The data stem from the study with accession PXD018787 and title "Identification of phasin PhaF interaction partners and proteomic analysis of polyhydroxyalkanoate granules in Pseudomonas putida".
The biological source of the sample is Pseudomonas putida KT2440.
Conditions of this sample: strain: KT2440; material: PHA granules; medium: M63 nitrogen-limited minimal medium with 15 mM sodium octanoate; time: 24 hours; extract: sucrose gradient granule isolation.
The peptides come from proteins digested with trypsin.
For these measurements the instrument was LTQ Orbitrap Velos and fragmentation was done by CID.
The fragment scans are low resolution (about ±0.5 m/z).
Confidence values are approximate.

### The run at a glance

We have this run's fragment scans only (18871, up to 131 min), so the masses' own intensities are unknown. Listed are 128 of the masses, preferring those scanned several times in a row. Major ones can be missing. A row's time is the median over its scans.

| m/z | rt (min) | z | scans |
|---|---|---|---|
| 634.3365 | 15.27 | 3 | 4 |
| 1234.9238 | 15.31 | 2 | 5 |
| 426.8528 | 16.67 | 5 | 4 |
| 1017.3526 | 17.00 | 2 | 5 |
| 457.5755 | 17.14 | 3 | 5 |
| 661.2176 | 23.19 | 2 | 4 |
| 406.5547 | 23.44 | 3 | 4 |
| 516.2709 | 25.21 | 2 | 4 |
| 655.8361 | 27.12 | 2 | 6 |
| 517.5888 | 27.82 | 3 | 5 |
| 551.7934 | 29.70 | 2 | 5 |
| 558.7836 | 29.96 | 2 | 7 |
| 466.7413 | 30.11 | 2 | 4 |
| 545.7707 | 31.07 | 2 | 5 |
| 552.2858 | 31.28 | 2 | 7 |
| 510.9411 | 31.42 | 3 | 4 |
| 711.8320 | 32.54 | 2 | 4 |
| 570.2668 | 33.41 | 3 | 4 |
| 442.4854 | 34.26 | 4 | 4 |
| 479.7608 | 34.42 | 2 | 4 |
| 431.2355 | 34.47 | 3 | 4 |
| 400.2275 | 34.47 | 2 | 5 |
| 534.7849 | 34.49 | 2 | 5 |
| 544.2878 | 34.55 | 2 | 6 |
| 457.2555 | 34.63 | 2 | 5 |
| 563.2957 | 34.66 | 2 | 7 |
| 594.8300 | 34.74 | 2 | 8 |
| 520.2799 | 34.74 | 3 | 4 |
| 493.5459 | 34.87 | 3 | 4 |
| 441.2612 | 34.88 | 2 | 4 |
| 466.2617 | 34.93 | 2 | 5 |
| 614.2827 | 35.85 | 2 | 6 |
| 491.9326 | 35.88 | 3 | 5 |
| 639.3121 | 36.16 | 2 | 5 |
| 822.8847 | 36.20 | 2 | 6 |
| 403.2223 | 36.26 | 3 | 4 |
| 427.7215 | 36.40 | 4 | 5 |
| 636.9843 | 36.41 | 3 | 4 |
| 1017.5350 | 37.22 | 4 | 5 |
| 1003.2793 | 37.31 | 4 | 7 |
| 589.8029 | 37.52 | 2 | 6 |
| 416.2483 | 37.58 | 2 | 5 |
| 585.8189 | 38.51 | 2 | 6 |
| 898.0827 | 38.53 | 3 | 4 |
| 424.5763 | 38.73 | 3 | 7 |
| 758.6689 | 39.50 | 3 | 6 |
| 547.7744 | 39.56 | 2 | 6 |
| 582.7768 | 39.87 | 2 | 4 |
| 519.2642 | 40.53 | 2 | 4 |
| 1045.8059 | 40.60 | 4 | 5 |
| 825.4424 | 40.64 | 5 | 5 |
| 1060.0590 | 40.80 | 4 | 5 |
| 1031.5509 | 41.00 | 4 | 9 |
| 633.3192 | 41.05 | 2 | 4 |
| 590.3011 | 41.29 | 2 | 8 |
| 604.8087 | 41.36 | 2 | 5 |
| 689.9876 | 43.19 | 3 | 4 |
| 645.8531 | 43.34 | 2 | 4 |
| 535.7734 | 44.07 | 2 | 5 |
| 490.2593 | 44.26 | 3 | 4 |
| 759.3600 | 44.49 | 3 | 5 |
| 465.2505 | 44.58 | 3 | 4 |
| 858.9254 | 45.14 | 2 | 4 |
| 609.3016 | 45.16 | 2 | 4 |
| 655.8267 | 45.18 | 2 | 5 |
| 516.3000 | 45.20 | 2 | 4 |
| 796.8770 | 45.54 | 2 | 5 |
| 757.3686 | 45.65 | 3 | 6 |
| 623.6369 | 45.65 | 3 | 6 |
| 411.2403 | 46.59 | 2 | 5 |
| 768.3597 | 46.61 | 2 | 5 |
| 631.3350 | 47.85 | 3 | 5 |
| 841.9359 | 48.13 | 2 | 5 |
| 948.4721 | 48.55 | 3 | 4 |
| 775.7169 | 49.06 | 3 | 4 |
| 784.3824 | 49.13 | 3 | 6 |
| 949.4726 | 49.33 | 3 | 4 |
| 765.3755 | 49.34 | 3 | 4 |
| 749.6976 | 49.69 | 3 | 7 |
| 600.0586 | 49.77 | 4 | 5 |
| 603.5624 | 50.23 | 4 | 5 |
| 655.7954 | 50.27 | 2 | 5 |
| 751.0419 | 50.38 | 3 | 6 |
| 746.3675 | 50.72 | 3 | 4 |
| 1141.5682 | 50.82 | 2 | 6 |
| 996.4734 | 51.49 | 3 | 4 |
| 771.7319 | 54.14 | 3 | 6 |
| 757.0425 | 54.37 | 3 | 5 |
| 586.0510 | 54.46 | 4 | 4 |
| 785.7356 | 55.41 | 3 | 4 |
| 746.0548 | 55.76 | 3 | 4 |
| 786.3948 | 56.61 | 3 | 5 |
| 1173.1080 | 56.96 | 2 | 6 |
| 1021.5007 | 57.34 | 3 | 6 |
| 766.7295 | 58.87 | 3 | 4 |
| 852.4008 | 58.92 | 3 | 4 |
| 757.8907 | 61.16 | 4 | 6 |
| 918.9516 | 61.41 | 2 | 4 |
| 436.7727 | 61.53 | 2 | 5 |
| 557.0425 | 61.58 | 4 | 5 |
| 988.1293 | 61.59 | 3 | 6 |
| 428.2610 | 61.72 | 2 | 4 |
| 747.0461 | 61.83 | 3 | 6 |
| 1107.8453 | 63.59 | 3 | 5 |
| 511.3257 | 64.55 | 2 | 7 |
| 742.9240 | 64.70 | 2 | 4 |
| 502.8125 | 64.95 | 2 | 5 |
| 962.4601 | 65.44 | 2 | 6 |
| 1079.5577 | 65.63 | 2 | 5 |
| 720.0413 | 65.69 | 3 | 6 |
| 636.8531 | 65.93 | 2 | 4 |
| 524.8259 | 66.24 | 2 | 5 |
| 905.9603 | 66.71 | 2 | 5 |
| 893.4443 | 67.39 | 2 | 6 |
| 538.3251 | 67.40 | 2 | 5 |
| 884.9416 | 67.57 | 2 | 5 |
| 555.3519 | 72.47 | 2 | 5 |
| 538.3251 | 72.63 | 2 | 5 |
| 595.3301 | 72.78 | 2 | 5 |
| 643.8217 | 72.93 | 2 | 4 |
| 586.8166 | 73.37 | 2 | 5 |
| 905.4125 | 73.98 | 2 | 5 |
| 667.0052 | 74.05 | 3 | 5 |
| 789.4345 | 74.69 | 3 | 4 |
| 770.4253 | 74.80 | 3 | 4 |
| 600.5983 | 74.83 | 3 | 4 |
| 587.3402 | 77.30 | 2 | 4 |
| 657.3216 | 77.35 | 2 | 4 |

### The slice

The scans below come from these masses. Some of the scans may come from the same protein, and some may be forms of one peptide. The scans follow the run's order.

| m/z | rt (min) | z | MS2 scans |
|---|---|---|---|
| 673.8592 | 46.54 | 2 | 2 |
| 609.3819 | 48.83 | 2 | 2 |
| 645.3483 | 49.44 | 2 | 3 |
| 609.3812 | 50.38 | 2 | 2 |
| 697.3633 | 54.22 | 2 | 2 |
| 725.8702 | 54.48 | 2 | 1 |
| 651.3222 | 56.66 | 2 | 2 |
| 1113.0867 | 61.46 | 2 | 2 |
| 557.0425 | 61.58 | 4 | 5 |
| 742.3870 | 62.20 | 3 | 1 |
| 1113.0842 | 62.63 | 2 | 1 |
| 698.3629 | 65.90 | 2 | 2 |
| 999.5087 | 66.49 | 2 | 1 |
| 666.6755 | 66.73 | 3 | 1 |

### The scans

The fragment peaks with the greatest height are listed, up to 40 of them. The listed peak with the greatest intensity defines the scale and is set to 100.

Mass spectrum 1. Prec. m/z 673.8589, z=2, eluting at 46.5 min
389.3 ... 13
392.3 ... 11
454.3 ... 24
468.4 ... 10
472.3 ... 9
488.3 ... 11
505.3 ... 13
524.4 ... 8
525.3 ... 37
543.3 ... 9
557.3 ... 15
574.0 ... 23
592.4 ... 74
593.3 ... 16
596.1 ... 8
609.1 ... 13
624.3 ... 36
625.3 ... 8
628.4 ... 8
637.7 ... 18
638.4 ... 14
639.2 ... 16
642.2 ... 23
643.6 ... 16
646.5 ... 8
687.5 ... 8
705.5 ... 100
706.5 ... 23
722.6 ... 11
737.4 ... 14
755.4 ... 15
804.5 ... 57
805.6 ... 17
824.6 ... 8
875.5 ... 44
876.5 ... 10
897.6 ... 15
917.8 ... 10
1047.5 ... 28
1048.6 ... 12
Match: EAVD(cam)AVLSITGSK (confidence 90%)
Annotated peaks:
y4	392.3
b4-H2O	454.3
b4	472.3
y5-NH3	488.3
y5	505.3
y10²⁺	524.4
b5-H2O	525.3
b5	543.3
y11²⁺	574.0
y6	592.4
y6 M+1	593.3
b6-H2O	624.3
b6	642.2
y7-H2O	687.5
y7	705.5
y7 M+1	706.5
b7-H2O	737.4
b7	755.4
y8	804.5
y8 M+1	805.6
b8-H2O	824.6
y9	875.5
y9 M+1	876.5
y10	1047.5
y10 M+1	1048.6

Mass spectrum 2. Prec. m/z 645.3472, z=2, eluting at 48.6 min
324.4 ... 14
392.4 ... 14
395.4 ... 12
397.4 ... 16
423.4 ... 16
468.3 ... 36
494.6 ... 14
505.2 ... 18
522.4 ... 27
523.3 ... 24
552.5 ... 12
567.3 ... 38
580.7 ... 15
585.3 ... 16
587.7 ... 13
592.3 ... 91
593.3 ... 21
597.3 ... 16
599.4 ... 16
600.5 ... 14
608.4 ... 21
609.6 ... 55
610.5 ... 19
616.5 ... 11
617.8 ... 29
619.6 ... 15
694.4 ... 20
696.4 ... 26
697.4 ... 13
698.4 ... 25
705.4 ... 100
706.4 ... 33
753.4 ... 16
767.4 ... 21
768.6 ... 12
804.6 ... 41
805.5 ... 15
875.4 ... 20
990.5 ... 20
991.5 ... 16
Against scan 1, this peptide measures about 57.02 Da lighter. The peaks in common include that scan's y5, y6, y7, y8 and y9. Moved by the same mass: that scan's b6 to 585.3, b7 to 698.4, y10 to 990.5.
Match: EAVDAVLSITGSK (confidence 99%)
Annotated peaks:
b5-H2O	468.3
y5	505.2
b6-H2O	567.3
b6	585.3
y6	592.3
y6 M+1	593.3
b7	698.4
y7	705.4
y7 M+1	706.4
b8-H2O	767.4
y8	804.6
y8 M+1	805.5
y9	875.4
y10	990.5
y10 M+1	991.5

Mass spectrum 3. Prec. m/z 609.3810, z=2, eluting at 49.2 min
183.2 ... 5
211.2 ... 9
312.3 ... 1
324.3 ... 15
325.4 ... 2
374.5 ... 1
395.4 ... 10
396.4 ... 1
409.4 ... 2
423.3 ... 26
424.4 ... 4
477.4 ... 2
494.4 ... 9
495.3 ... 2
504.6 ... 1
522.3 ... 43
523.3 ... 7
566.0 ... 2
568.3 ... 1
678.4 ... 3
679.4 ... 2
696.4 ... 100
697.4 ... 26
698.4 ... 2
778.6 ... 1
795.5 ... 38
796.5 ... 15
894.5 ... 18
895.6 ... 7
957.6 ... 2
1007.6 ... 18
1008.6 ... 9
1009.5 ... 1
Match: PLLVVPPQINK (confidence 99%)
Annotated peaks:
a2	183.2
b2	211.2
b3	324.3
a4	395.4
b4	423.3
b4 M+1	424.4
a5	494.4
b5	522.3
b5 M+1	523.3
y6-H2O	678.4
y6	696.4
y6 M+1	697.4
y7	795.5
y7 M+1	796.5
y8	894.5
y8 M+1	895.6
y9	1007.6
y9 M+1	1008.6

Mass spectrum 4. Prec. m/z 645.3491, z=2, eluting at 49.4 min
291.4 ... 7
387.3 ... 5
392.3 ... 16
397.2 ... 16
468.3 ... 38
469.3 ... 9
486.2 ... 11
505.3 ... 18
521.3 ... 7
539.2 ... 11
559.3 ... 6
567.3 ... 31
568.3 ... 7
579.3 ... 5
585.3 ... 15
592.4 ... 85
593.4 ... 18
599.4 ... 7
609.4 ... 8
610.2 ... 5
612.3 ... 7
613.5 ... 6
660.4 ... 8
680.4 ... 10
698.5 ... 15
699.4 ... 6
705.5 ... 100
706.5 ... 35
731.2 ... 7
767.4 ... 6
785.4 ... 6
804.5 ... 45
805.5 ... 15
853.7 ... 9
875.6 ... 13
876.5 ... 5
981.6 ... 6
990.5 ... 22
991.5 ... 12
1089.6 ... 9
The same precursor as scan 2. Recurring here: scan 2's b6, b7, y5, y6, y7, y8, y9 and y10.
Match: EAVDAVLSITGSK (confidence 99%)
Annotated peaks:
y3	291.4
a4	387.3
y4	392.3
b4-H2O	397.2
b5-H2O	468.3
b5-H2O M+1	469.3
b5	486.2
y5	505.3
b6-H2O	567.3
b6-H2O M+1	568.3
b6	585.3
y6	592.4
y6 M+1	593.4
b7-H2O	680.4
b7	698.5
b7 M+1	699.4
y7	705.5
y7 M+1	706.5
b8-H2O	767.4
b8	785.4
y8	804.5
y8 M+1	805.5
y9	875.6
y9 M+1	876.5
b10-H2O	981.6
y10	990.5
y10 M+1	991.5
y11	1089.6

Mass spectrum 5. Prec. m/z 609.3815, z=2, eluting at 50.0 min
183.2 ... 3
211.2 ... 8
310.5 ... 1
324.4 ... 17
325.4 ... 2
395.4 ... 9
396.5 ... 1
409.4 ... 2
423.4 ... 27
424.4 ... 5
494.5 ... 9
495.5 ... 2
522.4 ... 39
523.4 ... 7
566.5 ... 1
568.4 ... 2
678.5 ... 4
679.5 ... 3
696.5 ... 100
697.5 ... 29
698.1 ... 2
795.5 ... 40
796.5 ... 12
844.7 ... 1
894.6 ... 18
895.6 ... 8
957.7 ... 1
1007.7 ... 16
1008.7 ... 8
Same precursor as scan 3. Shared peaks include that scan's b2, b3, b4, b5, y6, y7, y8 and y9.
Match: PLLVVPPQINK (confidence 99%)
Annotated peaks:
a2	183.2
b2	211.2
b3	324.4
a4	395.4
b4	423.4
b4 M+1	424.4
a5	494.5
b5	522.4
b5 M+1	523.4
y6-H2O	678.5
y6	696.5
y6 M+1	697.5
y7	795.5
y7 M+1	796.5
b8	844.7
y8	894.6
y8 M+1	895.6
b9	957.7
y9	1007.7
y9 M+1	1008.7

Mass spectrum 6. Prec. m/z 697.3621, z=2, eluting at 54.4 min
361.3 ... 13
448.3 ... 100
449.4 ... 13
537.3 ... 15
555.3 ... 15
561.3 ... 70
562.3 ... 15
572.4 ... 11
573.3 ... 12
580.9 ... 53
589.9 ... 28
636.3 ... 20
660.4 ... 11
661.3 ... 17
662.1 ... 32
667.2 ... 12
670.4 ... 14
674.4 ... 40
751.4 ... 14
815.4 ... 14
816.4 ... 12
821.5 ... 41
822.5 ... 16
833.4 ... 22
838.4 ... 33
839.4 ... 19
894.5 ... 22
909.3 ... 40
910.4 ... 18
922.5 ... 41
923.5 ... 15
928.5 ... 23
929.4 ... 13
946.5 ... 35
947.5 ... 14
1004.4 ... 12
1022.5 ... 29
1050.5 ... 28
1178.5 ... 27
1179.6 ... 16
Match: SQQQTFIISWR (confidence 99%)
Annotated peaks:
y2	361.3
y3	448.3
y3 M+1	449.4
y4	561.3
y4 M+1	562.3
b5	573.3
y9-H2O²⁺	580.9
y9²⁺	589.9
y5	674.4
b7-H2O	815.4
y6	821.5
y6 M+1	822.5
b7	833.4
y7	922.5
y7 M+1	923.5
b8-H2O	928.5
b8	946.5
b8 M+1	947.5
y8	1050.5
y9	1178.5
y9 M+1	1179.6

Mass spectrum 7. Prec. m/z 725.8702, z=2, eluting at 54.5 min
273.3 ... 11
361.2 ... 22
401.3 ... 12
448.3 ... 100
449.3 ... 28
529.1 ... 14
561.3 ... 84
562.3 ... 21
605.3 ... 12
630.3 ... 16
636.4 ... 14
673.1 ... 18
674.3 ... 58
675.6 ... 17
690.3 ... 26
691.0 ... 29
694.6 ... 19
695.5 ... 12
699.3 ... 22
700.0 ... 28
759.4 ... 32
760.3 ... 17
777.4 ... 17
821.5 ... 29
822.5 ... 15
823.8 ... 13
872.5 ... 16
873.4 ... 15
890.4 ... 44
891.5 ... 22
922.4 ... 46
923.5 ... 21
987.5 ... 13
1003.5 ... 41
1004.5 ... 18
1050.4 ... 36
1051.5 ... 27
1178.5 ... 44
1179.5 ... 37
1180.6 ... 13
Relative to scan 6, this peptide measures about 57.02 Da heavier. Recurring here: that scan's y2, y3, y4, y5, y6, y7, y8 and y9. Moved by the same mass: that scan's b5 to 630.3, b7 to 890.4, b8 to 1003.5.
Match: (cam)-SQQQTFIISWR (confidence 70%)
Annotated peaks:
b2	273.3
y2	361.2
b3	401.3
y3	448.3
y3 M+1	449.3
b4	529.1
y4	561.3
y4 M+1	562.3
b5	630.3
y5	674.3
b6-H2O	759.4
b6	777.4
y6	821.5
y6 M+1	822.5
b7-H2O	872.5
b7	890.4
b7 M+1	891.5
y7	922.4
y7 M+1	923.5
b8	1003.5
b8 M+1	1004.5
y8	1050.4
y8 M+1	1051.5
y9	1178.5
y9 M+1	1179.5

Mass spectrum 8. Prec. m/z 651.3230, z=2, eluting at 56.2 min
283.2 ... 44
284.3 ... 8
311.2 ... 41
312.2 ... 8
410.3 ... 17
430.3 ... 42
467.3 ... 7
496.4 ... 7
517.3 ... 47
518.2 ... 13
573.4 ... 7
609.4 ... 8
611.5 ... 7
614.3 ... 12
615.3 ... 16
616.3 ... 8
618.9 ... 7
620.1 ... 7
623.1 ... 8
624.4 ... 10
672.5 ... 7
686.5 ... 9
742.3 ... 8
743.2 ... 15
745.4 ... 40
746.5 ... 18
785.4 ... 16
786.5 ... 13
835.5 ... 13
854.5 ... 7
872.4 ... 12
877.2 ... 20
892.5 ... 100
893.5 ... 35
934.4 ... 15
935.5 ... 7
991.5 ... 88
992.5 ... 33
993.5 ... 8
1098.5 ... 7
Match: FYVFDLSPE(cam)K (confidence 55%); or FYVFDLSPEK(cam) (confidence 15%)
Annotated peaks for the leading candidate:
a2	283.2
b2	311.2
b3	410.3
y3	430.3
y8²⁺	496.4
y4	517.3
y4 M+1	518.2
b5	672.5
y6	745.4
y6 M+1	746.5
b6	785.4
b7-H2O	854.5
b7	872.4
y7	892.5
y7 M+1	893.5
y8	991.5
y8 M+1	992.5

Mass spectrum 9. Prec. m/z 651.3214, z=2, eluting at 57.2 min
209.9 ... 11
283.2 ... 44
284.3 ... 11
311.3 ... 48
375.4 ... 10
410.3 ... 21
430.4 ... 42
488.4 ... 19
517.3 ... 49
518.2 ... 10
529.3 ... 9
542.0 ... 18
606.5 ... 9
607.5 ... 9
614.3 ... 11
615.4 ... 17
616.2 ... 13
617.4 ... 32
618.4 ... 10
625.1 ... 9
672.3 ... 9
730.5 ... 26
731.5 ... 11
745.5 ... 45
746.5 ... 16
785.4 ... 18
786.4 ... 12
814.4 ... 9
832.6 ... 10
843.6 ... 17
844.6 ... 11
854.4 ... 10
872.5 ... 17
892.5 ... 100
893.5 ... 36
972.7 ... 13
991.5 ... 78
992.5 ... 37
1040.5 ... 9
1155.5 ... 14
Match: FYVFDLSPE(cam)K (confidence 70%)
Annotated peaks:
a2	283.2
b2	311.3
b3	410.3
y3	430.4
y4	517.3
y4 M+1	518.2
a4	529.3
b5	672.3
y6	745.5
y6 M+1	746.5
b6	785.4
b6 M+1	786.4
b7-H2O	854.4
b7	872.5
y7	892.5
y7 M+1	893.5
y8	991.5
y8 M+1	992.5
b9	1155.5

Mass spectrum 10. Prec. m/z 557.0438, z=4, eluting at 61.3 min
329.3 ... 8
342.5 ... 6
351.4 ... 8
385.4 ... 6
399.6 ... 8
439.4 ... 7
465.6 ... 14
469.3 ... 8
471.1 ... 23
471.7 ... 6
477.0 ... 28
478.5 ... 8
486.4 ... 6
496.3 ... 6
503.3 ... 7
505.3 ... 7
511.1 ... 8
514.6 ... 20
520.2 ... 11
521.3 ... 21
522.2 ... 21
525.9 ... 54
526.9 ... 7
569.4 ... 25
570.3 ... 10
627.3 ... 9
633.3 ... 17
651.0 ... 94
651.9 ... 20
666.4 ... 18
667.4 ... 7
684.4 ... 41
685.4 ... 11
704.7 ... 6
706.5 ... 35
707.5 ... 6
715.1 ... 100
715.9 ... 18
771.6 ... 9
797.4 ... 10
Match: NDVLELIQYSPITEQVHAR (confidence 99%)
Annotated peaks:
b3	329.3
y9²⁺	525.9
y10²⁺	569.4
y16³⁺	633.3
y11²⁺	651.0
b6-H2O or y17³⁺	666.4
b6	684.4
b6 M+1	685.4
y12²⁺	715.1
y13²⁺	771.6
b7	797.4

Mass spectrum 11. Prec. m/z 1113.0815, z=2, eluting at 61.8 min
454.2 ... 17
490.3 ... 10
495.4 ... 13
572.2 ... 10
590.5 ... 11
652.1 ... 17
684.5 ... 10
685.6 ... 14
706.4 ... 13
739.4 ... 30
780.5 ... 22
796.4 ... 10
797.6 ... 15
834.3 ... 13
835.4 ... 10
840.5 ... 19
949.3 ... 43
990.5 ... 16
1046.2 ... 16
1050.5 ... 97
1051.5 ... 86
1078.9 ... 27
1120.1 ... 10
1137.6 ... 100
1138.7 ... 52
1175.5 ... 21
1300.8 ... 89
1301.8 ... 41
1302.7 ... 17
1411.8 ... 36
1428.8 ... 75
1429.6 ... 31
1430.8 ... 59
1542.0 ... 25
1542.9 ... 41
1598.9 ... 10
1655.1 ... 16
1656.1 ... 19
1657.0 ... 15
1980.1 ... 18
Match: NDVLELIQYSPITEQVHAR (confidence 99%)
Annotated peaks:
b6	684.5
y6	739.4
b7-NH3	780.5
b7	797.6
y7	840.5
y16²⁺	949.3
b17²⁺	990.5
y9	1050.5
y10	1137.6
y10 M+1	1138.7
b10	1175.5
y11	1300.8
y11 M+1	1301.8
y12-NH3	1411.8
y12	1428.8
y13	1542.0
b14-NH3	1598.9
y14	1655.1
y14 M+1	1656.1
b17	1980.1

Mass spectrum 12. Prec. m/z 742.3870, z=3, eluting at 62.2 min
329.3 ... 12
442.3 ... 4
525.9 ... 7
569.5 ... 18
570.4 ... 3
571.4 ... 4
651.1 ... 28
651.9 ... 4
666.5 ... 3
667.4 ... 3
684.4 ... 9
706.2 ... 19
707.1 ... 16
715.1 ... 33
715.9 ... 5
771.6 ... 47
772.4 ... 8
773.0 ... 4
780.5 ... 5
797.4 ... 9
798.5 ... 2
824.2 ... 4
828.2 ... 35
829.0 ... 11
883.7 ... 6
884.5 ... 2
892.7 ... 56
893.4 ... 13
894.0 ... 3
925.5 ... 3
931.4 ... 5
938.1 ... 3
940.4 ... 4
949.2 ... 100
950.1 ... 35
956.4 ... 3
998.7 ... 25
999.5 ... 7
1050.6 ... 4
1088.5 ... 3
Same neutral mass as scan 10, in a different charge state. The peaks in common include that scan's b3, b6, b7, y9²⁺, y10²⁺, y11²⁺, y12²⁺ and y13²⁺.
Match: NDVLELIQYSPITEQVHAR (confidence 99%)
Annotated peaks:
b3	329.3
b4	442.3
y9²⁺	525.9
y10²⁺	569.5
b5	571.4
y11²⁺	651.1
b6-NH3	667.4
b6	684.4
y12-H2O²⁺ or y12-NH3²⁺	706.2
y12²⁺	715.1
y13²⁺	771.6
b7-NH3	780.5
b7	797.4
b7 M+1	798.5
y14²⁺	828.2
y15²⁺	892.7
b8	925.5
y16²⁺	949.2
y17²⁺	998.7
y9	1050.6
b9	1088.5

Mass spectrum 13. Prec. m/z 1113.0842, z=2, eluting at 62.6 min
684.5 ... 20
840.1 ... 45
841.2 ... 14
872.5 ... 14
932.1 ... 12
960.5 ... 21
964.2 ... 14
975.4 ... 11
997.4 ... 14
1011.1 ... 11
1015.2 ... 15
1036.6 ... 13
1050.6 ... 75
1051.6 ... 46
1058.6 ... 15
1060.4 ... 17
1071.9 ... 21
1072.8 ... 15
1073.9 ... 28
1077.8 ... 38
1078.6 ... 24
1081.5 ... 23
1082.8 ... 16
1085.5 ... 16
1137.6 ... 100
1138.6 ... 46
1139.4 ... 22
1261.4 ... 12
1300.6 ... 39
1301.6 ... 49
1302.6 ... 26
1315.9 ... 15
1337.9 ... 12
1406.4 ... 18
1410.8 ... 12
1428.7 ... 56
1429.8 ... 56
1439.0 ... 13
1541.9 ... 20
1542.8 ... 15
The same precursor as scan 11. Shared peaks include that scan's b6, y9, y10, y11, y12 and y13.
Match: NDVLELIQYSPITEQVHAR (confidence 90%)
Annotated peaks:
b6	684.5
y9	1050.6
y9 M+1	1051.6
y10	1137.6
y10 M+1	1138.6
y11	1300.6
y12-H2O	1410.8
y12	1428.7
y12 M+1	1429.8
y13	1541.9
y13 M+1	1542.8

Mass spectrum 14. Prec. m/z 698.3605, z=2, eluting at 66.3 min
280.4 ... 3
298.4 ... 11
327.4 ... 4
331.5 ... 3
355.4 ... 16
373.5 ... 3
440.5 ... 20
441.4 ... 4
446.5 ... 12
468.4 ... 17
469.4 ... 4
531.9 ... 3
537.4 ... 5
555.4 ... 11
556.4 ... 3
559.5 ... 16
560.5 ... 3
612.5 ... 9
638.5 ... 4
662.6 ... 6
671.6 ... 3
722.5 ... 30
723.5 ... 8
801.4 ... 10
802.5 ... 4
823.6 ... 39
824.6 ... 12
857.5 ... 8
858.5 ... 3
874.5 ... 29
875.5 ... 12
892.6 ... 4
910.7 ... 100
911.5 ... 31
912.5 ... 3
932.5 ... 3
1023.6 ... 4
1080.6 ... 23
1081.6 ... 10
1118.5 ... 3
Match: EWGLSTYIDALK (confidence 99%)
Annotated peaks:
b2-H2O	298.4
y3	331.5
b3-H2O	355.4
b3	373.5
y4	446.5
b4-H2O	468.4
b4-H2O M+1	469.4
b5-H2O	555.4
b5-H2O M+1	556.4
y5	559.5
y5 M+1	560.5
y6	722.5
y6 M+1	723.5
y7	823.6
y7 M+1	824.6
y8-H2O	892.6
y8	910.7
y8 M+1	911.5
b8-H2O	932.5
y9	1023.6
y10	1080.6
y10 M+1	1081.6
b10-H2O	1118.5

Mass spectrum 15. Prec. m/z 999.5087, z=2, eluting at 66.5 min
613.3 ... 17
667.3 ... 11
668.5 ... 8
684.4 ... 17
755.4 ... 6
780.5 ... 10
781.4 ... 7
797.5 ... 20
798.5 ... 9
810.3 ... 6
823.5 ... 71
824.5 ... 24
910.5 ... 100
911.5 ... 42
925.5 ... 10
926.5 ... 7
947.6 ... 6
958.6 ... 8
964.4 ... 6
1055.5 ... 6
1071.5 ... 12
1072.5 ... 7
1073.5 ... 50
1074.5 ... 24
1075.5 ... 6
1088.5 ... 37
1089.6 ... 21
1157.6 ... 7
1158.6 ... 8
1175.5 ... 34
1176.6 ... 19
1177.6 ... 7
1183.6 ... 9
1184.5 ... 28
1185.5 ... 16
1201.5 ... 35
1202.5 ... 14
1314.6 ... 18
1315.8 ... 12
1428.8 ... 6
Against scan 12, the neutral mass is about 227.14 Da lighter. Recurring here: that scan's b6, b7, b8 and b9. Moved by the same mass: scan 12's y9 to 823.5 (y7 here).
Match: NDVLELIQYSPITEQVH (confidence 90%)
Annotated peaks:
y5	613.3
b6-NH3	667.3
b6	684.4
b7-NH3	780.5
b7	797.5
b7 M+1	798.5
y7	823.5
y7 M+1	824.5
y8	910.5
y8 M+1	911.5
b8	925.5
y9-H2O	1055.5
b9-NH3	1071.5
b9-NH3 M+1	1072.5
y9	1073.5
y9 M+1	1074.5
b9	1088.5
b9 M+1	1089.6
b10-H2O	1157.6
b10-NH3	1158.6
b10	1175.5
b10 M+1	1176.6
y10-H2O	1183.6
y10-NH3	1184.5
y10-NH3 M+1	1185.5
y10	1201.5
y10 M+1	1202.5
y11	1314.6
y11 M+1	1315.8

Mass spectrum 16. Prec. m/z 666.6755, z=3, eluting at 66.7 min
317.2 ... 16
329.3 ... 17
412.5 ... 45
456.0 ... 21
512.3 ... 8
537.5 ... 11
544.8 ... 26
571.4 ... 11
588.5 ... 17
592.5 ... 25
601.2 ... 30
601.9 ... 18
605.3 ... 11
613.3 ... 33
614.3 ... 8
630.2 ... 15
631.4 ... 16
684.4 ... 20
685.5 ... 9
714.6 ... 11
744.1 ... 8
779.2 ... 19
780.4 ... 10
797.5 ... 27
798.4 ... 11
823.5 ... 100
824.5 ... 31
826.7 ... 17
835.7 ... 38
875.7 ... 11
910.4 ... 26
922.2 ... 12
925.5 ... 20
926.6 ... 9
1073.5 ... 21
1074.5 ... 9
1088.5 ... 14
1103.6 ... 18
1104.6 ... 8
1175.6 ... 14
The same neutral mass as scan 15, at another charge and at about the same time. Shared peaks include that scan's b7, b8, b9, b10, y5, y7, y8 and y9.
Match: NDVLELIQYSPITEQVH (confidence 99%)
Annotated peaks:
y7²⁺	412.5
y8²⁺	456.0
y4	512.3
y9²⁺	537.5
b9²⁺	544.8
b5	571.4
b10²⁺	588.5
y10-H2O²⁺	592.5
y10²⁺	601.2
y5	613.3
y5 M+1	614.3
b6	684.4
b6 M+1	685.5
y12²⁺	714.6
b13²⁺	744.1
y13²⁺	779.2
b7	797.5
b7 M+1	798.4
y7	823.5
y7 M+1	824.5
y14²⁺	835.7
y8	910.4
b16²⁺	922.2
b8	925.5
b8 M+1	926.6
y9	1073.5
y9 M+1	1074.5
b9	1088.5
b10	1175.6

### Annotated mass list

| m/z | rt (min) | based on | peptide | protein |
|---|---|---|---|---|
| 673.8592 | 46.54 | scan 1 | EAVD(cam)AVLSITGSK | phaA |
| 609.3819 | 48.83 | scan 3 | PLLVVPPQINK | phaA |
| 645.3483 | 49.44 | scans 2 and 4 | EAVDAVLSITGSK | phaA |
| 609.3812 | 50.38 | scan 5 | PLLVVPPQINK | phaA |
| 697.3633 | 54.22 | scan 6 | SQQQTFIISWR | phaA |
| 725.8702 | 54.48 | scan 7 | (cam)-SQQQTFIISWR (uncertain) | phaA, if the peptide is right |
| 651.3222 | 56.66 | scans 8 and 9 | FYVFDLSPE(cam)K (uncertain) | phaA, if the peptide is right |
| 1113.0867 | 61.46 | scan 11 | NDVLELIQYSPITEQVHAR | phaA |
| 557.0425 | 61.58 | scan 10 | NDVLELIQYSPITEQVHAR | phaA |
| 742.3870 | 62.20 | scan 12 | NDVLELIQYSPITEQVHAR | phaA |
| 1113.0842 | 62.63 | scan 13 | NDVLELIQYSPITEQVHAR | phaA |
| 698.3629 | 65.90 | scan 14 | EWGLSTYIDALK | phaA |
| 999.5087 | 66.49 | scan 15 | NDVLELIQYSPITEQVH | phaA |
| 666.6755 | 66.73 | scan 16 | NDVLELIQYSPITEQVH | phaA |

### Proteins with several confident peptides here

- Scans 1, 2, 3, 4, 5, 6, 10, 11, 12, 13, 14, 15 and 16: 6 peptides of Poly(3-hydroxyalkanoate) polymerase 1 (phaA, Q88D25). These scans cover residues 198-227, 246-256 and 264-288 of its 559 residues. Scans 7, 8 and 9 may belong here too.